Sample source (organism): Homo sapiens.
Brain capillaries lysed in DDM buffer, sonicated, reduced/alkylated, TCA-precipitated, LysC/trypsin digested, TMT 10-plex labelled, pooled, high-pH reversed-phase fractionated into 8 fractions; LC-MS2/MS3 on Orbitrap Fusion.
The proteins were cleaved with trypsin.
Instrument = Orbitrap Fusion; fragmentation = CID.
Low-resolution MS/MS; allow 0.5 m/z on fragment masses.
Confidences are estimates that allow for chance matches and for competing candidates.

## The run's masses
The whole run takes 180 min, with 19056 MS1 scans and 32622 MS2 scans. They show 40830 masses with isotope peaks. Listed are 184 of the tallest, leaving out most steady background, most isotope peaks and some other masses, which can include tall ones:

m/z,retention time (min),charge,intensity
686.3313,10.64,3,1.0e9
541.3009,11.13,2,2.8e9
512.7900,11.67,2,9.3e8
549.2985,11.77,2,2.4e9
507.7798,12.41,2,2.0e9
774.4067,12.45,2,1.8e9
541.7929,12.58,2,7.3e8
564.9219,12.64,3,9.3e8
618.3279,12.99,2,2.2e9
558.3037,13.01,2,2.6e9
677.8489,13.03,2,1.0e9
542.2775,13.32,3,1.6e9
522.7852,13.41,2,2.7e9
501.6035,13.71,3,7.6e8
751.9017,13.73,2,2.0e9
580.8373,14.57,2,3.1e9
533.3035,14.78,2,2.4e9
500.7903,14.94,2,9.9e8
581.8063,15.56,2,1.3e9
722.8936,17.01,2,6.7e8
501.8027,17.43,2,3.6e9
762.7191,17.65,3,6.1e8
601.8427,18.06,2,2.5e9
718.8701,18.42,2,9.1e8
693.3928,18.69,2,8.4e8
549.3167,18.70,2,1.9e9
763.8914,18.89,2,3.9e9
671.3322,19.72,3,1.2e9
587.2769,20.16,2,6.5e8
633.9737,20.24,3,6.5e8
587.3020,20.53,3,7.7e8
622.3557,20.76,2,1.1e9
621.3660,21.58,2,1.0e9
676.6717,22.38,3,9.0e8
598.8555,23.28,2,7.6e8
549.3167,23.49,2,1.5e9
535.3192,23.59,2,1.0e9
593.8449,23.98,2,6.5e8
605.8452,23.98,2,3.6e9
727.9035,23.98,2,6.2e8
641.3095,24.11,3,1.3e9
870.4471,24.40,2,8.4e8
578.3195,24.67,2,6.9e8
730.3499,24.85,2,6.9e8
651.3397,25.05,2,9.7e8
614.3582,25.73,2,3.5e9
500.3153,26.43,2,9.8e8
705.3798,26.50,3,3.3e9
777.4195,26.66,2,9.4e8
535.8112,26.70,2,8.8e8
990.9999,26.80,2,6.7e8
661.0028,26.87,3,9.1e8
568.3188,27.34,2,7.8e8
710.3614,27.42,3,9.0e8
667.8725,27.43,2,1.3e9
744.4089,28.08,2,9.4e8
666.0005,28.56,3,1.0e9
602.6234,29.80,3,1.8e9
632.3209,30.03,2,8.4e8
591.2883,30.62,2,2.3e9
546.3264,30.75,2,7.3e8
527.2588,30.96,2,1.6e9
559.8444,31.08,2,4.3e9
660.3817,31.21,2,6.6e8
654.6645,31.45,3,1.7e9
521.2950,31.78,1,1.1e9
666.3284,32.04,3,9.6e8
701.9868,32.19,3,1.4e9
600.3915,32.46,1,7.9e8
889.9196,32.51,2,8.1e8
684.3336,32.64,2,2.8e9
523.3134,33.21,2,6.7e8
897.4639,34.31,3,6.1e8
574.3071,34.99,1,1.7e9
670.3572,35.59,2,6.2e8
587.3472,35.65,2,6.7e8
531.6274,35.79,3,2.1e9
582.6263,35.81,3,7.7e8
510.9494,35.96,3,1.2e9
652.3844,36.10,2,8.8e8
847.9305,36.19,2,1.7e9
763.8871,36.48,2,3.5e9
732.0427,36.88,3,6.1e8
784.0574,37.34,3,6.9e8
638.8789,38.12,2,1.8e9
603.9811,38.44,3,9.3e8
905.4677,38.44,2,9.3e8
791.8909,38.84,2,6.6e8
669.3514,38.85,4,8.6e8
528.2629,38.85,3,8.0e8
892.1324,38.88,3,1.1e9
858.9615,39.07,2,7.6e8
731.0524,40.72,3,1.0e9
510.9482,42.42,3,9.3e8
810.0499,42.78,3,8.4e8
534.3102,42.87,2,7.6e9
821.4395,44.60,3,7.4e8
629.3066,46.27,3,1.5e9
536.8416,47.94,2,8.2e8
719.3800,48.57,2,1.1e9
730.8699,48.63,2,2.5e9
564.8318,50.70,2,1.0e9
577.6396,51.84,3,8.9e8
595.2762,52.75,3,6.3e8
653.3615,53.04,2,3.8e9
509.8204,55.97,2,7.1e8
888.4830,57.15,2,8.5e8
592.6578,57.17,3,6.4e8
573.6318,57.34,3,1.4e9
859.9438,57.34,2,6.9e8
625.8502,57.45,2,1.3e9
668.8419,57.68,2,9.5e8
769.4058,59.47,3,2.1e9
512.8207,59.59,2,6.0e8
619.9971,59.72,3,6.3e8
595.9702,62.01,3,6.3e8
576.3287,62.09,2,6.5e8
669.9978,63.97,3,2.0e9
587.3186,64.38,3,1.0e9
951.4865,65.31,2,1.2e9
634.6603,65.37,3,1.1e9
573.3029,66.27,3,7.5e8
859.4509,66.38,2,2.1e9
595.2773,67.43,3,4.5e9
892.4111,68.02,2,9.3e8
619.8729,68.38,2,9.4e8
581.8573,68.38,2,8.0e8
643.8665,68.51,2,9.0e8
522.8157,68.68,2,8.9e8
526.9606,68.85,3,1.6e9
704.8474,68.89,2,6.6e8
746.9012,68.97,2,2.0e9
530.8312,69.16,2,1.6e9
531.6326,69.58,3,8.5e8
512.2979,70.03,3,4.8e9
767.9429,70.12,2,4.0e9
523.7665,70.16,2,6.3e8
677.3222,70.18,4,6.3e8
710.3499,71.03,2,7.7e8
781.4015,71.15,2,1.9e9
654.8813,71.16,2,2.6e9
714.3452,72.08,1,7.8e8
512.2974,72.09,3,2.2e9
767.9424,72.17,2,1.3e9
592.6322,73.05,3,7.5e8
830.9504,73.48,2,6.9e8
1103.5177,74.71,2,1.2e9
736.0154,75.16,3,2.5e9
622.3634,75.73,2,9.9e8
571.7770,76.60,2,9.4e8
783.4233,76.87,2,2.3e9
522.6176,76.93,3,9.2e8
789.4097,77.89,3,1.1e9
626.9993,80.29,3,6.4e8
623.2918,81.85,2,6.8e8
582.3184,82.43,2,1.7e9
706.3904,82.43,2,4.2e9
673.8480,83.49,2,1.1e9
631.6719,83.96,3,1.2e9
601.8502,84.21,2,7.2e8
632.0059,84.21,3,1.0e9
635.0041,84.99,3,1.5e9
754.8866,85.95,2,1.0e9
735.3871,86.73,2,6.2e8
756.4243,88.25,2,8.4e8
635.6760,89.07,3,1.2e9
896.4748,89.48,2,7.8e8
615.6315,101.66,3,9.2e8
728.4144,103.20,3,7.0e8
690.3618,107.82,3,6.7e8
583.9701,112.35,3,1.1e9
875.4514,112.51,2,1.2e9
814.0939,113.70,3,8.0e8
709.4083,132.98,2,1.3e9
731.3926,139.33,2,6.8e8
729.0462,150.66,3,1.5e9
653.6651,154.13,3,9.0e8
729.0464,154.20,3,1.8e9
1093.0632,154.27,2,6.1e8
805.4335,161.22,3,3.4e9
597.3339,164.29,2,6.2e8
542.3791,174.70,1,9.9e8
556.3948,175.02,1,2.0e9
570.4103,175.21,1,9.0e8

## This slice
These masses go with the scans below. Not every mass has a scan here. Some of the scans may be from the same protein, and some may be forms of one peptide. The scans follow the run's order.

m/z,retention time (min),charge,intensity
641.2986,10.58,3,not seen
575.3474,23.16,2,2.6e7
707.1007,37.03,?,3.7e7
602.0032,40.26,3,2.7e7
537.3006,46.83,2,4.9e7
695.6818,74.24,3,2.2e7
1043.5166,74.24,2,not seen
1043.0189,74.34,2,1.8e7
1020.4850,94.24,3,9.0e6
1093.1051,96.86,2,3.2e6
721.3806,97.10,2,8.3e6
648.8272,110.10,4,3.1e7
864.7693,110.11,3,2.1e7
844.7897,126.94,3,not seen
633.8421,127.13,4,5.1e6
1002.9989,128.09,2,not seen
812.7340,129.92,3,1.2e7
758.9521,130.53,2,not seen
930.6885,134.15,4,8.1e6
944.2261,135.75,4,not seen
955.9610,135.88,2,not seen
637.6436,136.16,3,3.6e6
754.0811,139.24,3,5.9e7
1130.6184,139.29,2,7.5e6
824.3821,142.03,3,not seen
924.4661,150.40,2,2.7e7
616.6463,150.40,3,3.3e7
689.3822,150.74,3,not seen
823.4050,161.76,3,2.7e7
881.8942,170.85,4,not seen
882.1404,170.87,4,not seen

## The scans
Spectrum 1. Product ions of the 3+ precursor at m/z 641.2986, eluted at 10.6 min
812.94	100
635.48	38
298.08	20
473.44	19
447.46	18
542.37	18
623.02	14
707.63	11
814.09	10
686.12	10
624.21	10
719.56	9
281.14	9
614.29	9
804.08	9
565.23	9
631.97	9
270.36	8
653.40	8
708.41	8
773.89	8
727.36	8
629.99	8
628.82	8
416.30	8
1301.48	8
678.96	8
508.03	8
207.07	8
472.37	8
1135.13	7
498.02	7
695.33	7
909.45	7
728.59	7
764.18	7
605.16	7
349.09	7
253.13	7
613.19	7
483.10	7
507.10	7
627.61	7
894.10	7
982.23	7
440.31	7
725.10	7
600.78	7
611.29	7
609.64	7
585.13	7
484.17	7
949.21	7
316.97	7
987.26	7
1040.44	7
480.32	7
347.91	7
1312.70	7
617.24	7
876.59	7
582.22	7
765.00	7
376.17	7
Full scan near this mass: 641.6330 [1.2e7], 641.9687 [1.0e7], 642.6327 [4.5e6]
First choice: C[Carbamidomethyl]HPLGSQEDQC[Carbamidomethyl]HPK[TMT6plex]
Match confidence: confident
From: Laminin subunit gamma-3 (LAMC3, Q9Y6N6)
Peak annotations:
  298.08 b2
  376.17 y1
  473.44 y2
  542.37 y12+++
  565.23 b5
  635.48 prec-H2O+++
  707.63 y10++
  773.89 b13++
  804.08 y12-H2O++
  812.94 y12++
  909.45 b8

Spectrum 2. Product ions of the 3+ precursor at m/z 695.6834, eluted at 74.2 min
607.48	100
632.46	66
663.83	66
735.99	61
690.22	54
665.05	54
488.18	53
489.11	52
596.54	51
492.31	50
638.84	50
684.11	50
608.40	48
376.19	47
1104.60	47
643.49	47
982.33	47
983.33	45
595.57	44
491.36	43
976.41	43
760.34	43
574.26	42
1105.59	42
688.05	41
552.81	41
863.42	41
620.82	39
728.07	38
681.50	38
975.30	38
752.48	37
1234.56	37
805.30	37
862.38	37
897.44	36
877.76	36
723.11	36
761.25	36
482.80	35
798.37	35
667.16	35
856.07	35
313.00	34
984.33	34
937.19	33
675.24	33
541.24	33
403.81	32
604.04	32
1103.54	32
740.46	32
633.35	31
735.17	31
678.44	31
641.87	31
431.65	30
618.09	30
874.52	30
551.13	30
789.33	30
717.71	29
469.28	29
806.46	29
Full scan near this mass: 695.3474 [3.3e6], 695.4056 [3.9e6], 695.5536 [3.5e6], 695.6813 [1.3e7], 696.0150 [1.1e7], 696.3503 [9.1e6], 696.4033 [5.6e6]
First choice: [TMT6plex]-NNIAYGLQSC[Carbamidomethyl]EDDK[TMT6plex]
Match confidence: confident
From: Antigen peptide transporter 2 (TAP2, Q03519)
Peak annotations:
  376.19 y1
  488.18 b7++
  491.36 y2
  735.17 y4
  740.46 b11++
  789.33 b12-H2O++ or b12-NH3++
  805.30 b5
  862.38 b6
  982.33 y6
  1103.54 b8

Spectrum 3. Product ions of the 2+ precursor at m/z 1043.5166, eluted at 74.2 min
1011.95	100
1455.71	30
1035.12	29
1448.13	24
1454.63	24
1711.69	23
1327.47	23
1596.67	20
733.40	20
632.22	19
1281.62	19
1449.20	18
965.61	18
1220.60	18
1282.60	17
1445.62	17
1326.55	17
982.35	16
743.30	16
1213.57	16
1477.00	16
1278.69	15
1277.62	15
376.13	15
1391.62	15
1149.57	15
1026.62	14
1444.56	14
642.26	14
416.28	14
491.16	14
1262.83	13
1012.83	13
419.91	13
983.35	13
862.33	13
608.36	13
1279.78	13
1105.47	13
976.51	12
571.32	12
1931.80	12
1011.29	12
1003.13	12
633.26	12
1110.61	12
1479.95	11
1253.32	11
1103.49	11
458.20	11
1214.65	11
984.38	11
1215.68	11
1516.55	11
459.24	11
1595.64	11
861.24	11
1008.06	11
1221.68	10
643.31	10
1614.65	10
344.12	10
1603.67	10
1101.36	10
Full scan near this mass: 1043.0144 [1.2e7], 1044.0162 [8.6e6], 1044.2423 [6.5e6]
First choice: [TMT6plex]-NNIAYGLQSC[Carbamidomethyl]EDDK[TMT6plex] with an M+1 precursor
Match confidence: leaning
From: Antigen peptide transporter 2 (TAP2, Q03519), if the peptide is right
Peak annotations:
  344.12 b1
  376.13 y1
  458.20 b2
  491.16 y2
  571.32 b3
  642.26 b4
  862.33 b6
  982.35 y6
  983.35 y6 isotope
  1103.49 b8
  1110.61 y7

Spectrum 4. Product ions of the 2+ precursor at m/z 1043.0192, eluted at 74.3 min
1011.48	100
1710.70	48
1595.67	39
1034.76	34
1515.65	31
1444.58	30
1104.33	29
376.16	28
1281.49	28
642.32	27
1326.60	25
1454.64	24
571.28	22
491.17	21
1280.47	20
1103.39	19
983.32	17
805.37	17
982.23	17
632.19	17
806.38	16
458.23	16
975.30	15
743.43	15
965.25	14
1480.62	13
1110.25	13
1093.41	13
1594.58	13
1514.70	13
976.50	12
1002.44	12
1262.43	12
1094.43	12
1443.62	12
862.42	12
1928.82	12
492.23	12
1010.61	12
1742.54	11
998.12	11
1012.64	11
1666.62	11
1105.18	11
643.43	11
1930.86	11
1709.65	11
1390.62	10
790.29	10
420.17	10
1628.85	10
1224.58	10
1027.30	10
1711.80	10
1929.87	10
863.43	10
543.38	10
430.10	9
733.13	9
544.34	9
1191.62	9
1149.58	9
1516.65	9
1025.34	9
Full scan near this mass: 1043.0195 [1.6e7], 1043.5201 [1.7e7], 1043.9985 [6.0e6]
The same neutral mass as scan 2, in a different charge state and at about the same time. Shared peaks include that scan's b5, b6, b8, y1, y2 and y6.
First choice: [TMT6plex]-NNIAYGLQSC[Carbamidomethyl]EDDK[TMT6plex]
Match confidence: confident
From: Antigen peptide transporter 2 (TAP2, Q03519)
Peak annotations:
  376.16 y1
  430.10 a2
  458.23 b2
  491.17 y2
  543.38 a3
  571.28 b3
  642.32 b4
  643.43 b4 isotope
  805.37 b5
  862.42 b6
  965.25 y6-NH3
  975.30 b7
  982.23 y6
  1034.76 prec-NH3++
  1093.41 y7-NH3
  1103.39 b8
  1110.25 y7
  1262.43 y9-H2O
  1280.47 y9
  1443.62 y10
  1514.70 y11
  1594.58 b12
  1709.65 b13

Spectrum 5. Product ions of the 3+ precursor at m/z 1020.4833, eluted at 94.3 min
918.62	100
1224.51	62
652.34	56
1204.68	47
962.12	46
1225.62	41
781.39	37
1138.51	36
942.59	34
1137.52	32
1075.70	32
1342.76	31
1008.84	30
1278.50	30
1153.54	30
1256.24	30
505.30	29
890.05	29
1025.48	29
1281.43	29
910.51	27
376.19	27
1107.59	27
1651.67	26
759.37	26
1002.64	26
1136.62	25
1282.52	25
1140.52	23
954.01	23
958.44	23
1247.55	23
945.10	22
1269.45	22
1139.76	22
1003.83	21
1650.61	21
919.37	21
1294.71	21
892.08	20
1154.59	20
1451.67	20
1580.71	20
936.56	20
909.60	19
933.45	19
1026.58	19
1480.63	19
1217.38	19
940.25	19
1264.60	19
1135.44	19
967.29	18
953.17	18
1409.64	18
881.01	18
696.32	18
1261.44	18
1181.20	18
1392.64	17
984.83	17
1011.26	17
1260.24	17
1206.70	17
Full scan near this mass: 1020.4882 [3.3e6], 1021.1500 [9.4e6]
First choice: SFGTRPLSSGFSPEEAQQQDEEFEK[TMT6plex]
Match confidence: confident
From: 182 kDa tankyrase-1-binding protein (TNKS1BP1, Q9C0C2)
Peak annotations:
  376.19 y1
  505.30 y2
  652.34 y3
  759.37 b7
  781.39 y4
  881.01 b17-H2O++
  890.05 b17++ or y21+++
  910.51 y5
  918.62 y13++
  933.45 b9
  942.59 y23+++
  945.10 b18-H2O++
  954.01 b18++
  962.12 y14++
  1008.84 b19-H2O++
  1025.48 y6
  1026.58 y6 isotope
  1075.70 b20++
  1107.59 y17++
  1135.44 y7-H2O
  1137.52 b11
  1153.54 y7
  1154.59 y7 isotope
  1204.68 b22++
  1224.51 b12
  1225.62 b12 isotope
  1256.24 y20++
  1264.60 y8-NH3
  1278.50 b23++
  1281.43 y8
  1282.52 y8 isotope
  1342.76 b24++
  1392.64 y9-NH3
  1409.64 y9
  1480.63 y10
  1650.61 b16
  1651.67 b16 isotope

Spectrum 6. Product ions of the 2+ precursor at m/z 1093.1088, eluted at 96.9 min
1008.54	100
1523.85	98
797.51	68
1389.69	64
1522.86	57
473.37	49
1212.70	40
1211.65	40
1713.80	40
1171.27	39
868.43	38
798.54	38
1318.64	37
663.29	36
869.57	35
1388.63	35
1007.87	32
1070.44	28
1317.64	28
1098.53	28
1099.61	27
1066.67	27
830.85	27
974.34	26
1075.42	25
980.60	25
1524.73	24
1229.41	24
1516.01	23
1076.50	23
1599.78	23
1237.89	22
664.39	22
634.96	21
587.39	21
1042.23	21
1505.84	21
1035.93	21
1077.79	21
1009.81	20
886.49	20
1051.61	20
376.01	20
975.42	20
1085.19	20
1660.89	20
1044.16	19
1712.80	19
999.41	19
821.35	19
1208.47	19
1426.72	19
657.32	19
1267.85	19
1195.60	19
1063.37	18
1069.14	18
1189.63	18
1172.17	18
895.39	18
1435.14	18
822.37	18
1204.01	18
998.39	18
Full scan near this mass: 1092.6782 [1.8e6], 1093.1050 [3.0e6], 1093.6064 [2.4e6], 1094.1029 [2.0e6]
First choice: VAPEEHPTLLTEAPLNPK[TMT6plex]
Match confidence: confident
From: Actin, alpha skeletal muscle (ACTA1, P68133) (or a close relative)
Peak annotations:
  473.37 y2
  587.39 y3
  663.29 b6
  797.51 y5
  798.54 y5 isotope
  868.43 y6
  974.34 b9
  975.42 b9 isotope
  980.60 y7-NH3
  1008.54 y16++
  1098.53 y8
  1211.65 y9
  1317.64 b12
  1388.63 b13
  1505.84 y12-NH3
  1522.86 y12
  1712.80 b16

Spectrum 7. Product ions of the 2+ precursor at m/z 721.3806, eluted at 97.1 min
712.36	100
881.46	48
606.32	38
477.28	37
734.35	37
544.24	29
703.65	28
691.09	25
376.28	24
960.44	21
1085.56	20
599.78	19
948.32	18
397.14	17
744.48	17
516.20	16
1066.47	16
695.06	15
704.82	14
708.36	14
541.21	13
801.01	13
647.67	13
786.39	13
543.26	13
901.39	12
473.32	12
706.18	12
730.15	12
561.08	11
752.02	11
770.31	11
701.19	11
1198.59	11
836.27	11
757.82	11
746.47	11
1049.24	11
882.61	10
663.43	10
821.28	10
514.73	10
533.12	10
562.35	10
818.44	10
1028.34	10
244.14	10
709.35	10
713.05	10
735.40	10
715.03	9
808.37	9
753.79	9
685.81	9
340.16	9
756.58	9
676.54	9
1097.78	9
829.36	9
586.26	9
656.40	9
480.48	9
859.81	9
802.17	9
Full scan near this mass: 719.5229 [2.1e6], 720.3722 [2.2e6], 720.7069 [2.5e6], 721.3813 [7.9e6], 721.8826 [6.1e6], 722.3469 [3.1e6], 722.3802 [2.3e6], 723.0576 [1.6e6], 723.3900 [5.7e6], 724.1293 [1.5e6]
First choice: QDLGFFQETK[TMT6plex]
Match confidence: confident
From: Antigen peptide transporter 2 (TAP2, Q03519)
Peak annotations:
  244.14 b2
  340.16 b3-NH3
  376.28 y1
  397.14 b4-NH3
  477.28 y2
  514.73 y6++
  543.26 b5-H2O or y7++
  544.24 b5-NH3
  599.78 y8++
  606.32 y3
  708.36 b6
  712.36 prec-H2O++
  734.35 y4
  735.40 y4 isotope
  818.44 b7-H2O
  881.46 y5
  882.61 y5 isotope
  1066.47 b9
  1085.56 y7
  1198.59 y8

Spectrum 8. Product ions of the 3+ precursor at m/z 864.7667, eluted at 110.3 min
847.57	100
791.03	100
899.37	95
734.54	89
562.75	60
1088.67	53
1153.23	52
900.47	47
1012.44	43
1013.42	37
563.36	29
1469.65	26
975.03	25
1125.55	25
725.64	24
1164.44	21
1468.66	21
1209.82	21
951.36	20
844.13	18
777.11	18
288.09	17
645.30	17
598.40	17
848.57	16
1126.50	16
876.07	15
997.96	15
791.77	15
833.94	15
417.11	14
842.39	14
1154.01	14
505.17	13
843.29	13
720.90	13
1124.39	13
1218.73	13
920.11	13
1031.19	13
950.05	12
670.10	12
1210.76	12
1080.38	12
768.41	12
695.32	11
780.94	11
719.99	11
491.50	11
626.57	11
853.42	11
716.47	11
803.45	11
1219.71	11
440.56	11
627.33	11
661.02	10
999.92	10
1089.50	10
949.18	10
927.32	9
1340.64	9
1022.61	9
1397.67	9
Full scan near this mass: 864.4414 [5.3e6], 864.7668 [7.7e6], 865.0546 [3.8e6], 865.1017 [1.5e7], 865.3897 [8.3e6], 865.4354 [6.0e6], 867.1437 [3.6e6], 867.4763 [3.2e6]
First choice: [TMT6plex]-RVHEEEDAGSQLIGFYDEIR
Match confidence: confident
From: Inter-alpha-trypsin inhibitor heavy chain H5 (ITIH5, Q86UX2)
Peak annotations:
  288.09 y2
  417.11 y3
  505.17 b6++
  562.75 b7++
  598.40 b8++
  695.32 y5
  734.54 b11++
  791.03 b12++
  842.39 y6
  847.57 b13++
  876.07 b14++
  899.37 y7
  900.47 y7 isotope
  1012.44 y8
  1031.19 b16++
  1088.67 b17++
  1124.39 b7
  1125.55 y9
  1126.50 y9 isotope
  1153.23 b18++
  1209.82 b19++
  1340.64 y11
  1397.67 y12
  1468.66 y13

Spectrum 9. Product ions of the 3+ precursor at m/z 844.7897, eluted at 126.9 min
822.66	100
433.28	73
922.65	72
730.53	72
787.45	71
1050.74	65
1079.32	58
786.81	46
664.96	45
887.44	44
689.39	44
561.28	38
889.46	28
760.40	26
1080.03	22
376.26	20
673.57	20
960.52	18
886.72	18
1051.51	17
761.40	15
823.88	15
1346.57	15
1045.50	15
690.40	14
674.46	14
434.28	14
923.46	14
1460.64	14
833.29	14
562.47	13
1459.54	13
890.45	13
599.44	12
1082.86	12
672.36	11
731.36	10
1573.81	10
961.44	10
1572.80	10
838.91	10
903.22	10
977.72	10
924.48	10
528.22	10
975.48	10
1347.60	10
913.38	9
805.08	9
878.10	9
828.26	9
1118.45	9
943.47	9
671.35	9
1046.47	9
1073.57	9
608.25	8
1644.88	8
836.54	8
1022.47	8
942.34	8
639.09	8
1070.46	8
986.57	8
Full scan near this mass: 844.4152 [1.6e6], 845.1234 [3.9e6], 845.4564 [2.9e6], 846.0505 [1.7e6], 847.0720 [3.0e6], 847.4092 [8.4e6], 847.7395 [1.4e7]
First choice: [TMT6plex]-EGTQEEAASTLLLAEAQQGK[TMT6plex]
Match confidence: confident
From: GH3 domain-containing protein (GHDC, Q8N2G8)
Peak annotations:
  376.26 y1
  433.28 y2
  434.28 y2 isotope
  561.28 y3
  562.47 y3 isotope
  608.25 b10-H2O++
  664.96 b11-H2O++
  671.35 y4-H2O
  672.36 y4-NH3
  689.39 y4
  690.40 y4 isotope
  730.53 b12++
  760.40 y5
  761.40 y5 isotope
  786.81 b13++
  822.66 b14++
  838.91 prec-H2O+++
  878.10 b15-H2O++
  887.44 b15++
  889.46 y6
  890.45 y6 isotope
  922.65 b16++
  943.47 y7-NH3
  960.52 y7
  961.44 y7 isotope
  977.72 b17-H2O++
  986.57 b17++
  1045.50 b8
  1046.47 b8 isotope
  1050.74 b18++
  1073.57 y8
  1079.32 b19++
  1346.57 b11
  1347.60 b11 isotope
  1572.80 b13
  1573.81 b13 isotope

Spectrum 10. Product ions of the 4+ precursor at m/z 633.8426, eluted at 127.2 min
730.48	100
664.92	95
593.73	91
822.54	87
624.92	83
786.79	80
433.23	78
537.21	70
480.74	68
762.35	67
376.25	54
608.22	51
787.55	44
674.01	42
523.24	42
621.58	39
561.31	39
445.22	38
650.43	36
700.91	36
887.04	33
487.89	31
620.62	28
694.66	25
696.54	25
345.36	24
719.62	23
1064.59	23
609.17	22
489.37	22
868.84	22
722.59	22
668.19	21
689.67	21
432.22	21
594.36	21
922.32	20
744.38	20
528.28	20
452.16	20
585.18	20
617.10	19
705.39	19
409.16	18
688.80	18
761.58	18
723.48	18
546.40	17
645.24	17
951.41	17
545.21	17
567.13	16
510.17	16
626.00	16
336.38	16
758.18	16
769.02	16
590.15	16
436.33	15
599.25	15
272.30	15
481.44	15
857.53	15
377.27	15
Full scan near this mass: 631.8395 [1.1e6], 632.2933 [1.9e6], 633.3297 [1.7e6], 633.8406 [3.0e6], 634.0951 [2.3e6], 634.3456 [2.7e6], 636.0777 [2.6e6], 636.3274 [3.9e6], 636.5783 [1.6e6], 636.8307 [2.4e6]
Same neutral mass as scan 9, in a different charge state and at about the same time. The peaks in common include that scan's b12++, b13++, b14++, b15++, b16++, y1, y2 and y3.
First choice: [TMT6plex]-EGTQEEAASTLLLAEAQQGK[TMT6plex]
Match confidence: confident
From: GH3 domain-containing protein (GHDC, Q8N2G8)
Peak annotations:
  345.36 y4++
  376.25 y1
  377.27 y1 isotope
  433.23 y2
  445.22 y6++
  480.74 y7++
  561.31 y3
  608.22 b10-H2O++
  645.24 b4
  650.43 y10++
  664.92 b11-H2O++
  674.01 b11++
  700.91 y11++
  730.48 b12++
  744.38 y12++
  786.79 b13++
  822.54 b14++
  887.04 b15++
  922.32 b16++

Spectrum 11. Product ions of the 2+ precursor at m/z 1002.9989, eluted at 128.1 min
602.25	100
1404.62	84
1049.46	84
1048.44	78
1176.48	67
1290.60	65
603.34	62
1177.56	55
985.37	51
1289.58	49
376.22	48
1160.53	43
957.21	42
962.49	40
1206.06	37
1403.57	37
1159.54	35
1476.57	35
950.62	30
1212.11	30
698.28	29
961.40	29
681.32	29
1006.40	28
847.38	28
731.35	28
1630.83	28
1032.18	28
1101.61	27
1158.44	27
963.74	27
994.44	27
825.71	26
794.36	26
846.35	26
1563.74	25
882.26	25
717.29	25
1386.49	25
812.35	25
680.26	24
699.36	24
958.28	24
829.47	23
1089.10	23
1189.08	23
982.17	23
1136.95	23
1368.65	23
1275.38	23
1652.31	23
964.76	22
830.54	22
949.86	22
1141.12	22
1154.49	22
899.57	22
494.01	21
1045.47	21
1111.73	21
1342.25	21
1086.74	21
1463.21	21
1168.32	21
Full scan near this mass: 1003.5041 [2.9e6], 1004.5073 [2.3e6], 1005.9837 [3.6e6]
First choice: ELLSSWLQSDDEPEK[TMT6plex]
Match confidence: confident
From: Inter-alpha-trypsin inhibitor heavy chain H5 (ITIH5, Q86UX2)
Peak annotations:
  376.22 y1
  602.25 y3
  698.28 b6-H2O
  731.35 y4
  829.47 b7
  846.35 y5
  961.40 y6
  1048.44 y7
  1159.54 b10
  1176.48 y8
  1177.56 y8 isotope
  1289.58 y9
  1386.49 b12-NH3
  1403.57 b12

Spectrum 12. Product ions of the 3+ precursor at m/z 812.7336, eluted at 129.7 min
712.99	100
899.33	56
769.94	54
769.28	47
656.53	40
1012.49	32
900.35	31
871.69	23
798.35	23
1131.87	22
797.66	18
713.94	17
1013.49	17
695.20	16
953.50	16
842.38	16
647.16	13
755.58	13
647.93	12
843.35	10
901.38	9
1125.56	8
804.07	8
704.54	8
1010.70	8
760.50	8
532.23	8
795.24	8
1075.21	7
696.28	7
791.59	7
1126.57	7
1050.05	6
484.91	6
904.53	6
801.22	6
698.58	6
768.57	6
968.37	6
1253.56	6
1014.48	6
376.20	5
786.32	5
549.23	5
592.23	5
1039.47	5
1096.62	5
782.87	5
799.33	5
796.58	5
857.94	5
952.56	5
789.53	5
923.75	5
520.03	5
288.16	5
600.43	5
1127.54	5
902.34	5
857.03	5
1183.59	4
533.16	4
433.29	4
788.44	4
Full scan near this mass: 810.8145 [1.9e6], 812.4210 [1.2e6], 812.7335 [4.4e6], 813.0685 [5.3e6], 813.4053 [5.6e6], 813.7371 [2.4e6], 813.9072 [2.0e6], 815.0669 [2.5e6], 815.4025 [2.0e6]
Against scan 8, the neutral mass is about 156.10 Da lighter. Shared peaks include that scan's y2, y5, y6, y7, y8 and y9. Shifted by that mass, divided by the ion's charge: that scan's b7 to 968.37 (b6 here), b11++ to 656.53 (b10++ here), b12++ to 712.99 (b11++ here), b13++ to 769.28 (b12++ here), b14++ to 798.35 (b13++ here).
First choice: [TMT6plex]-VHEEEDAGSQLIGFYDEIR
Match confidence: confident
From: Inter-alpha-trypsin inhibitor heavy chain H5 (ITIH5, Q86UX2)
Peak annotations:
  288.16 y2
  532.23 y4
  592.23 b9++
  656.53 b10++
  695.20 y5
  696.28 y5 isotope
  712.99 b11++
  769.28 b12++
  798.35 b13++
  842.38 y6
  843.35 y6 isotope
  857.03 y15++
  871.69 b14++
  899.33 y7
  900.35 y7 isotope
  968.37 b6
  1012.49 y8
  1013.49 y8 isotope
  1039.47 b7
  1075.21 b17++
  1096.62 b8
  1125.56 y9
  1126.57 y9 isotope
  1131.87 b18++
  1183.59 b9
  1253.56 y10

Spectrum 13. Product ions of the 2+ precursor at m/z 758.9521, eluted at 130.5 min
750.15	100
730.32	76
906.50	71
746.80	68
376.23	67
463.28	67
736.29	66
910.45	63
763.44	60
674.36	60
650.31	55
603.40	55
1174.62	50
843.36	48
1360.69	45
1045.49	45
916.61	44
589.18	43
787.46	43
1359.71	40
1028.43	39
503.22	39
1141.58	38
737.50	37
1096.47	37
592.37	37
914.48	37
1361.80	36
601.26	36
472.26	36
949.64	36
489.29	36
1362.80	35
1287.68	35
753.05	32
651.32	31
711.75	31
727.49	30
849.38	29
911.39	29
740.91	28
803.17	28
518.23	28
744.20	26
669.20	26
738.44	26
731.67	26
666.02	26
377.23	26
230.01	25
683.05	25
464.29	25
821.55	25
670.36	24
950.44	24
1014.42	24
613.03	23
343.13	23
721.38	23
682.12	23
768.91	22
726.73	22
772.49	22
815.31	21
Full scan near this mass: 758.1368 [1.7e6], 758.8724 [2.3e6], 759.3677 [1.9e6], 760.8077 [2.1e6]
First choice: [TMT6plex]-LEEELANLK[TMT6plex]
Match confidence: confident
From: Golgin subfamily B member 1 (GOLGB1, Q14789)
Peak annotations:
  343.13 b1
  376.23 y1
  472.26 b2
  489.29 y2
  601.26 b3
  603.40 y3
  674.36 y4
  730.32 b4
  750.15 prec-H2O++
  787.46 y5
  843.36 b5
  914.48 b6
  916.61 y6
  1028.43 b7
  1045.49 y7
  1141.58 b8
  1174.62 y8

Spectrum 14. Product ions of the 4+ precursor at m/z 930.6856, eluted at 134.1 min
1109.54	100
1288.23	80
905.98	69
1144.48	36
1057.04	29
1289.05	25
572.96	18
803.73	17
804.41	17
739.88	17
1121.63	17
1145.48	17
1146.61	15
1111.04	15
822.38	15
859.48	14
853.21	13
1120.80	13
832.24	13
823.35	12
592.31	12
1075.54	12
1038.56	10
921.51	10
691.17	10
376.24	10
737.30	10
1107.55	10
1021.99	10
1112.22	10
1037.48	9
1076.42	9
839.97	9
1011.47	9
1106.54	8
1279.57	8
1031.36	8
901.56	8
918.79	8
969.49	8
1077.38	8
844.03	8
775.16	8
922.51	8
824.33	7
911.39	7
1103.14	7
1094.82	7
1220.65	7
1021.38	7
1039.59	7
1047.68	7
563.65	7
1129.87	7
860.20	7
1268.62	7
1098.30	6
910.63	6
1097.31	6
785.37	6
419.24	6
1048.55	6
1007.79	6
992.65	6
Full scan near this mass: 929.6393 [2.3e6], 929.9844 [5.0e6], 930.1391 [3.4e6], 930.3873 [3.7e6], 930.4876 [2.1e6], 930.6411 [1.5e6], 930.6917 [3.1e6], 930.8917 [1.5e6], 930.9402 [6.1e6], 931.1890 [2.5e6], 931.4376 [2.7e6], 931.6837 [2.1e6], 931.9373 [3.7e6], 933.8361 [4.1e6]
First choice: [TMT6plex]-SEGSTPADGLPGEAAEDDLAGAPALSQASSGTC[Carbamidomethyl]FPR with an M+1 precursor
Match confidence: leaning
Competing matches: [TMT6plex]-SEGSTPADGLPGEAAEDDLAGAPALSQ[Deamidated]ASSGTC[Carbamidomethyl]FPR (doubtful)
Deamidation and a 13C precursor both add about 1 Da.
From: SURP and G-patch domain-containing protein 2 (SUGP2, Q8IX01)
Peak annotations (first sequence):
  419.24 y3
  691.17 b5 or y13++
  737.30 y6
  739.88 y14++
  859.48 b7
  911.39 y8
  1011.47 y20++
  1021.38 b19++
  1031.36 b9
  1057.04 b20++
  1075.54 y21++
  1111.04 y22++
  1144.48 b10
  1145.48 b10 isotope
  1288.23 y26++

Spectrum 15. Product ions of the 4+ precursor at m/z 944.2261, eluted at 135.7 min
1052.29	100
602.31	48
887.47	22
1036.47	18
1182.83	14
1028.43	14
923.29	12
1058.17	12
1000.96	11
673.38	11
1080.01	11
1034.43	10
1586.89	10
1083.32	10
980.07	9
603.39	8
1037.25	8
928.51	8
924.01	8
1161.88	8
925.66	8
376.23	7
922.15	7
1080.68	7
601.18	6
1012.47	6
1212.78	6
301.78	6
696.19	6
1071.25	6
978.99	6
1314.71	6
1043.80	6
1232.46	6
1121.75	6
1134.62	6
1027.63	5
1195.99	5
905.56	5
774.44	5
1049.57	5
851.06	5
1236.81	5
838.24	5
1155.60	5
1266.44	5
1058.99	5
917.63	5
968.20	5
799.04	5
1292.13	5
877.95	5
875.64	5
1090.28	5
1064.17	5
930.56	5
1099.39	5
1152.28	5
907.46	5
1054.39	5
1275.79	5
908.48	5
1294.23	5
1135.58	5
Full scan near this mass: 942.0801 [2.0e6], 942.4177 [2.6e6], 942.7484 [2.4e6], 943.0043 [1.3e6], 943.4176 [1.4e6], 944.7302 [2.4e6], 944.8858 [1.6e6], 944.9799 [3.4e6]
First choice: [TMT6plex]-SVGGSEHPPQWSPNGVLLSPEDEEELTAPEK[TMT6plex]
Match confidence: fairly confident
From: Laminin subunit gamma-3 (LAMC3, Q9Y6N6)
Peak annotations:
  301.78 y3++
  376.23 y1
  602.31 y3
  673.38 y4
  774.44 y5
  887.47 y6
  923.29 b16++
  980.07 b17++
  1036.47 b18++
  1080.01 b19++
  1586.89 b28++

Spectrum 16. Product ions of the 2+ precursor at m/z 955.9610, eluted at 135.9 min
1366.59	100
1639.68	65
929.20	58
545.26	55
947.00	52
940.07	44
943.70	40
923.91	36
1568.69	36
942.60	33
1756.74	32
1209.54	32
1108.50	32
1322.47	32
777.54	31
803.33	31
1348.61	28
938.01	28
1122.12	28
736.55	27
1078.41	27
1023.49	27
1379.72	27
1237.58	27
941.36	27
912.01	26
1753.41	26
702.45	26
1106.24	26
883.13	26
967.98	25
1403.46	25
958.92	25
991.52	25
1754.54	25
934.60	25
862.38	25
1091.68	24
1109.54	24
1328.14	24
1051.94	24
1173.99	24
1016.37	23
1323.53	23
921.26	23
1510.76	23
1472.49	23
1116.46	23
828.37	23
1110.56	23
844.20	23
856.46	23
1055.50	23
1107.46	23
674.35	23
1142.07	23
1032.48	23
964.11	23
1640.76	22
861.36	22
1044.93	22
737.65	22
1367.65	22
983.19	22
First choice: [TMT6plex]-ISDEEC[Carbamidomethyl]FVLGMEPR
Match confidence: confident
From: DNA-directed RNA polymerase II subunit RPB1 (POLR2A, P24928)
Peak annotations:
  545.26 b3
  674.35 b4
  702.45 y6
  803.33 b5
  947.00 prec-H2O++
  1108.50 y9
  1109.54 y9 isotope
  1209.54 b8
  1237.58 y10
  1348.61 y11-H2O
  1366.59 y11
  1367.65 y11 isotope
  1379.72 b10
  1510.76 b11
  1568.69 y13
  1639.68 b12
  1640.76 b12 isotope

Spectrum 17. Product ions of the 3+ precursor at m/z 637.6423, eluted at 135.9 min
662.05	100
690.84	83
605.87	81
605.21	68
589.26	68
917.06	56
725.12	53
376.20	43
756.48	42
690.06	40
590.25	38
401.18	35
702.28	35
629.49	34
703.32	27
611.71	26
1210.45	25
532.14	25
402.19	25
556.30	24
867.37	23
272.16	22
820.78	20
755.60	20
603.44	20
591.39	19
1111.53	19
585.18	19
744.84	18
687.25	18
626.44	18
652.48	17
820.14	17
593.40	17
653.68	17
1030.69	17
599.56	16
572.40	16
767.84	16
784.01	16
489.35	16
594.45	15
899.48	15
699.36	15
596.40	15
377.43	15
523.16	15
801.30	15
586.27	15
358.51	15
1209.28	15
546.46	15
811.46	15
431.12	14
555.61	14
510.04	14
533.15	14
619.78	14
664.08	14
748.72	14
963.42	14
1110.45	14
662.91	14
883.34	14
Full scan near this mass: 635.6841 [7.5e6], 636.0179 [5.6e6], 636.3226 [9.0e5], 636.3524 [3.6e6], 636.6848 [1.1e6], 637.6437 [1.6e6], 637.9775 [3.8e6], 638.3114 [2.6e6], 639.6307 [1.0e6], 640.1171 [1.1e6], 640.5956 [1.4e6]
First choice: [TMT6plex]-ISDEEC[Carbamidomethyl]FVLGMEPR
Match confidence: fairly confident
From: DNA-directed RNA polymerase II subunit RPB1 (POLR2A, P24928)
Peak annotations:
  272.16 y2
  401.18 y3
  532.14 y4
  589.26 y5
  596.40 b8-H2O++
  605.21 b8++
  619.78 y10++
  662.05 b9++
  690.84 b10++
  702.28 y6
  801.30 y7
  811.46 b12-H2O++
  963.42 b6
  1110.45 b7

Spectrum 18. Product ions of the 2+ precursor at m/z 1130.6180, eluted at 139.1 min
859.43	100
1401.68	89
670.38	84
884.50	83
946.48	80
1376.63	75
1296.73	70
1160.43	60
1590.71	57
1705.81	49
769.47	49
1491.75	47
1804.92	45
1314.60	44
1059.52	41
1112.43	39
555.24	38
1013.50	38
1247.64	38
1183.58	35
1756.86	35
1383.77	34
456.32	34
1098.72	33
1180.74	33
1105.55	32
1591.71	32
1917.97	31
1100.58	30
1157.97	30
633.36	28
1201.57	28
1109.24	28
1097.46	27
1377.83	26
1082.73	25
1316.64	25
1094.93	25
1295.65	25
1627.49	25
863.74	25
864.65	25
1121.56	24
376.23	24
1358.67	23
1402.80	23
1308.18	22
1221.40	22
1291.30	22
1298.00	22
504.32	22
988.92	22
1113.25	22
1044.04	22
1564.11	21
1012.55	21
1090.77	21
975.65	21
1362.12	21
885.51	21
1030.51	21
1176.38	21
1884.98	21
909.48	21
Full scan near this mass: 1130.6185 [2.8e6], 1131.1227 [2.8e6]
First choice: [TMT6plex]-LLVDVDESTLSPEEQK[TMT6plex]
Match confidence: confident
From: Splicing factor 3B subunit 1 (SF3B1, O75533)
Peak annotations:
  376.23 y1
  456.32 b2
  504.32 y2
  555.24 b3
  633.36 y3
  670.38 b4
  769.47 b5
  859.43 y5
  884.50 b6
  885.51 b6 isotope
  946.48 y6
  1013.50 b7
  1059.52 y7
  1100.58 b8
  1121.56 prec-H2O++
  1160.43 y8
  1183.58 b9-H2O
  1201.57 b9
  1247.64 y9
  1296.73 b10-H2O
  1314.60 b10
  1358.67 y10-H2O
  1376.63 y10
  1377.83 y10 isotope
  1401.68 b11
  1402.80 b11 isotope
  1491.75 y11
  1590.71 y12
  1591.71 y12 isotope
  1705.81 y13
  1756.86 b14
  1804.92 y14
  1884.98 b15
  1917.97 y15

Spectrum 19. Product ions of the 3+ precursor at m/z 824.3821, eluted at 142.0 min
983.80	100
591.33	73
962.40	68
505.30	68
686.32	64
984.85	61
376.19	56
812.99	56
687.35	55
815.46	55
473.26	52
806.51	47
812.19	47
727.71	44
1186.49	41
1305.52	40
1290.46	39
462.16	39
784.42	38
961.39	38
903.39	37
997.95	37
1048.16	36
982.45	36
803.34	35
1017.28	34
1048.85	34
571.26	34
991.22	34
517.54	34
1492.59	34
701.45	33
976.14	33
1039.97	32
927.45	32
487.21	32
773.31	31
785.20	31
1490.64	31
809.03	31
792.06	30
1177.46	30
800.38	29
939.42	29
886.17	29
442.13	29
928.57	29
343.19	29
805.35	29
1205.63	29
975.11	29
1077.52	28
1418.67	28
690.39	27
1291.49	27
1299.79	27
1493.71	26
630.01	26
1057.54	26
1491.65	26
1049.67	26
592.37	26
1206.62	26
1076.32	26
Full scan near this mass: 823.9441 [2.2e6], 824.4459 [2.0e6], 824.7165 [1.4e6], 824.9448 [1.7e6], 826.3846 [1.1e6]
First choice: INAGFGDDLNC[Carbamidomethyl]IFNDDNAEK[TMT6plex]
Match confidence: confident
From: DNA-directed RNA polymerase II subunit RPB1 (POLR2A, P24928)
Peak annotations:
  376.19 y1
  505.30 y2
  690.39 y4
  727.71 y10++
  805.35 y5
  903.39 b9
  939.42 b17-H2O++
  975.11 b18-H2O++
  983.80 b18++
  1017.28 b10
  1048.85 b19++
  1177.46 b11
  1290.46 b12
  1291.49 b12 isotope

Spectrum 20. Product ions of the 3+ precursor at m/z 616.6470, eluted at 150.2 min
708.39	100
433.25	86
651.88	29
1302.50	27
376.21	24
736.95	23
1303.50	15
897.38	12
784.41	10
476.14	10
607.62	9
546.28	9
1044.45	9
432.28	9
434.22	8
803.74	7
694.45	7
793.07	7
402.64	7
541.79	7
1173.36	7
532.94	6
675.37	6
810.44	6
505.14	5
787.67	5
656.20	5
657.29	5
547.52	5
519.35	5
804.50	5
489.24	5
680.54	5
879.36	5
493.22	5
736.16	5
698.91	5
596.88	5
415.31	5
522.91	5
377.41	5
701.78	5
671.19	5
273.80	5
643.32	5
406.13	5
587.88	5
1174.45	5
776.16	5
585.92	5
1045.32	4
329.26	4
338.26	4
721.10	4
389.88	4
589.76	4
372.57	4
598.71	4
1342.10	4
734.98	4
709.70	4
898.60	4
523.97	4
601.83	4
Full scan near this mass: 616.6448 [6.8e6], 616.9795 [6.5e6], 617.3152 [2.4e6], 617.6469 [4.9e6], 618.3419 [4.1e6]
First choice: FTDEYQLFEELGK[TMT6plex]
Match confidence: confident
From: Calcium/calmodulin-dependent protein kinase type II subunit delta (CAMK2D, Q13557)
Peak annotations:
  338.26 y4++
  376.21 y1
  377.41 y1 isotope
  415.31 y2-H2O
  433.25 y2
  434.22 y2 isotope
  476.14 y6++ or b4-NH3
  493.22 b4
  532.94 y7++
  546.28 y3
  596.88 y8++
  651.88 b10++
  656.20 b5
  675.37 y4
  708.39 b11++
  736.95 b12++
  784.41 b6
  879.36 b7-H2O
  897.38 b7
  1044.45 b8
  1045.32 b8 isotope
  1302.50 b10
  1303.50 b10 isotope

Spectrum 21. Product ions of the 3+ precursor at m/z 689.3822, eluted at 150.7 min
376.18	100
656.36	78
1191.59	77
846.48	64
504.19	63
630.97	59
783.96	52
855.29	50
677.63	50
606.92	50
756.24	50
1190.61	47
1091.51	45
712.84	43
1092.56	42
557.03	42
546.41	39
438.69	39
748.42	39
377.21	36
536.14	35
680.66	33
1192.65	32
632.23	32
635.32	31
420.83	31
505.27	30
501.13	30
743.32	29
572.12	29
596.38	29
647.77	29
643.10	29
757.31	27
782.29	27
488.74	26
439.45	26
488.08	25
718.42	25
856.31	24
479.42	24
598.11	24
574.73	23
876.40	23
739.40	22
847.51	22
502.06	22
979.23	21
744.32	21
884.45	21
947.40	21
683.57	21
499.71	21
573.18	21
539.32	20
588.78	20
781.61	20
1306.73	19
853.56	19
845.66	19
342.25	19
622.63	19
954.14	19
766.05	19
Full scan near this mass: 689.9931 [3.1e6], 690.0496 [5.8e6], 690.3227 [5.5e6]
First choice: SLVEIIEHGLVDEQQK[TMT6plex]
Match confidence: confident
From: Splicing factor 3B subunit 1 (SF3B1, O75533)
Peak annotations:
  376.18 y1
  377.21 y1 isotope
  438.69 y5++
  504.19 y2
  546.41 b10++
  622.63 y14+++
  632.23 y3
  683.57 prec-H2O+++
  743.32 y4-H2O
  782.29 b14++
  876.40 y5
  884.45 y13++
  1091.51 b10
  1190.61 b11

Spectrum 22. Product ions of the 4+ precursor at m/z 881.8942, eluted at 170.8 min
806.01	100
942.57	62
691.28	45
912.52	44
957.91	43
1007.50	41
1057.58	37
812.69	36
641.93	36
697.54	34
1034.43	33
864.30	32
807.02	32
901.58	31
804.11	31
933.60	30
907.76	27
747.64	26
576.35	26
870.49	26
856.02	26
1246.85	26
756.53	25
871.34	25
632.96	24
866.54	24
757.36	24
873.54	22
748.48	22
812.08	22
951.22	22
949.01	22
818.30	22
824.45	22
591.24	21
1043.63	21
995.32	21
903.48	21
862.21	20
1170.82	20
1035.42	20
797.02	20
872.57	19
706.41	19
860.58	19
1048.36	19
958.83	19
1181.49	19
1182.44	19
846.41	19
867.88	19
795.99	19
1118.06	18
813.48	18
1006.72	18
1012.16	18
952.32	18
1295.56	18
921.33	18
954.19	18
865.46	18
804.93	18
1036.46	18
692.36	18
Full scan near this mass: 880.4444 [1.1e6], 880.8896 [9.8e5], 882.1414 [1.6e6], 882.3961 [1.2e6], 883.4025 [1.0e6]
First choice: [TMT6plex]-LVSDC[Carbamidomethyl]TEFTETEC[Carbamidomethyl]LPC[Carbamidomethyl]GESEFLDTWNR
Match confidence: fairly confident
From: Tumor necrosis factor receptor superfamily member 5 (CD40, P25942)
Peak annotations:
  576.35 y4
  691.28 y5
  692.36 y5 isotope
  804.11 y6 or b5
  806.01 y13++
  901.58 b13++
  942.57 y15++
  951.22 y7
  957.91 b14++
  1006.72 b15++ or y16++
  1034.43 b7
  1035.42 b7 isotope
  1057.58 y17++
  1181.49 b8

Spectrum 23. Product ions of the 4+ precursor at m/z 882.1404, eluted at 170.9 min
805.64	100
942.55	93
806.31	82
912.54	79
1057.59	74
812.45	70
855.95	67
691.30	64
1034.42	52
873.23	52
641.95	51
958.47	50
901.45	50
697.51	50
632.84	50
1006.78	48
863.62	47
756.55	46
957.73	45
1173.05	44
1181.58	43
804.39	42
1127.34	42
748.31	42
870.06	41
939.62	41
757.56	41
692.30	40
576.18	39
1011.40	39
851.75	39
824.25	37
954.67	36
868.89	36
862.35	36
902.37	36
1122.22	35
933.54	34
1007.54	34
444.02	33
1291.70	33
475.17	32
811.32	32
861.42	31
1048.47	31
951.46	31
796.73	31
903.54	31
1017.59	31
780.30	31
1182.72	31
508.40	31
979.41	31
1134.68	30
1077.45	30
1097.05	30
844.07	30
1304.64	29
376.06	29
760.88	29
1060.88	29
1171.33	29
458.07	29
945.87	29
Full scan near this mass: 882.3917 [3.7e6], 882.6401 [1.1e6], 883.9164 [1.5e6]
First choice: [TMT6plex]-LVSDC[Carbamidomethyl]TEFTETEC[Carbamidomethyl]LPC[Carbamidomethyl]GESEFLDTWNR with an M+1 precursor
Match confidence: confident
From: Tumor necrosis factor receptor superfamily member 5 (CD40, P25942)
Peak annotations:
  475.17 y3
  576.18 y4
  691.30 y5
  804.39 y6 or b5
  806.31 y13++
  862.35 y14++
  901.45 b13++
  942.55 y15++
  951.46 y7
  1006.78 b15++ or y16++
  1034.42 b7
  1057.59 y17++
  1077.45 b16-H2O++
  1122.22 y18++
  1181.58 b8
  1182.72 b8 isotope

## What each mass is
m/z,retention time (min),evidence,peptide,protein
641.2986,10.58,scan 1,C[Carbamidomethyl]HPLGSQEDQC[Carbamidomethyl]HPK[TMT6plex],LAMC3
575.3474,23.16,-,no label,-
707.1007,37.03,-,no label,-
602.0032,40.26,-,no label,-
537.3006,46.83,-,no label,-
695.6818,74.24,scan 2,[TMT6plex]-NNIAYGLQSC[Carbamidomethyl]EDDK[TMT6plex],TAP2
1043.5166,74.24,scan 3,[TMT6plex]-NNIAYGLQSC[Carbamidomethyl]EDDK[TMT6plex] with an M+1 precursor (uncertain),"TAP2, if the peptide is right"
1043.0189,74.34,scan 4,[TMT6plex]-NNIAYGLQSC[Carbamidomethyl]EDDK[TMT6plex],TAP2
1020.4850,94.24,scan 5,SFGTRPLSSGFSPEEAQQQDEEFEK[TMT6plex],TNKS1BP1
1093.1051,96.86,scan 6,VAPEEHPTLLTEAPLNPK[TMT6plex],ACTA1 (or a close relative)
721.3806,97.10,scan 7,QDLGFFQETK[TMT6plex],TAP2
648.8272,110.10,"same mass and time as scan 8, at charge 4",[TMT6plex]-RVHEEEDAGSQLIGFYDEIR,ITIH5
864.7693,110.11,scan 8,[TMT6plex]-RVHEEEDAGSQLIGFYDEIR,ITIH5
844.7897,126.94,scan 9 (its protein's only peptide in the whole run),[TMT6plex]-EGTQEEAASTLLLAEAQQGK[TMT6plex],GHDC (rests on one peptide)
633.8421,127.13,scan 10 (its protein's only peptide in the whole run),[TMT6plex]-EGTQEEAASTLLLAEAQQGK[TMT6plex],GHDC (rests on one peptide)
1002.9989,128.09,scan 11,ELLSSWLQSDDEPEK[TMT6plex],ITIH5
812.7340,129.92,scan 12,[TMT6plex]-VHEEEDAGSQLIGFYDEIR,ITIH5
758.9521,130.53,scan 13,[TMT6plex]-LEEELANLK[TMT6plex],GOLGB1
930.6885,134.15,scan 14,[TMT6plex]-SEGSTPADGLPGEAAEDDLAGAPALSQASSGTC[Carbamidomethyl]FPR with an M+1 precursor (uncertain),SUGP2
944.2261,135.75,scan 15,[TMT6plex]-SVGGSEHPPQWSPNGVLLSPEDEEELTAPEK[TMT6plex],LAMC3
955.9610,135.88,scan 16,[TMT6plex]-ISDEEC[Carbamidomethyl]FVLGMEPR,POLR2A
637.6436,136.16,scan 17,[TMT6plex]-ISDEEC[Carbamidomethyl]FVLGMEPR,POLR2A
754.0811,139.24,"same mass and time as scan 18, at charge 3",[TMT6plex]-LLVDVDESTLSPEEQK[TMT6plex],SF3B1
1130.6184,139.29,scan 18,[TMT6plex]-LLVDVDESTLSPEEQK[TMT6plex],SF3B1
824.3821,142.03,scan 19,INAGFGDDLNC[Carbamidomethyl]IFNDDNAEK[TMT6plex],POLR2A
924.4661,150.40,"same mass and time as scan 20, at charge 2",FTDEYQLFEELGK[TMT6plex],CAMK2D
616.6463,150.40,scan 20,FTDEYQLFEELGK[TMT6plex],CAMK2D
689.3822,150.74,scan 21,SLVEIIEHGLVDEQQK[TMT6plex],SF3B1
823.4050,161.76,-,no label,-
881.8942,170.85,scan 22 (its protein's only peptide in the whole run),[TMT6plex]-LVSDC[Carbamidomethyl]TEFTETEC[Carbamidomethyl]LPC[Carbamidomethyl]GESEFLDTWNR,CD40 (rests on one peptide)
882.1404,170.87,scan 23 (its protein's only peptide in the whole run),[TMT6plex]-LVSDC[Carbamidomethyl]TEFTETEC[Carbamidomethyl]LPC[Carbamidomethyl]GESEFLDTWNR with an M+1 precursor,CD40 (rests on one peptide)

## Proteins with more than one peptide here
- Scans 1 and 15: 2 peptides of Laminin subunit gamma-3 (LAMC3, Q9Y6N6). These scans cover residues 515-545 and 919-932 of its 1575 residues.
- Scans 2, 4 and 7: 2 peptides of Antigen peptide transporter 2 (TAP2, Q03519). These scans cover residues 236-245 and 562-575 of its 686 residues. Scan 3 may belong here too.
- Scans 8, 11 and 12: 3 peptides of Inter-alpha-trypsin inhibitor heavy chain H5 (ITIH5, Q86UX2). These scans cover residues 460-479 and 584-598 of its 942 residues.
- Scans 16, 17 and 19: 2 peptides of DNA-directed RNA polymerase II subunit RPB1 (POLR2A, P24928). These scans cover residues 228-241 and 1235-1254 of its 1970 residues.
- Scans 18 and 21: 2 peptides of Splicing factor 3B subunit 1 (SF3B1, O75533). These scans cover residues 478-493 and 685-700 of its 1304 residues.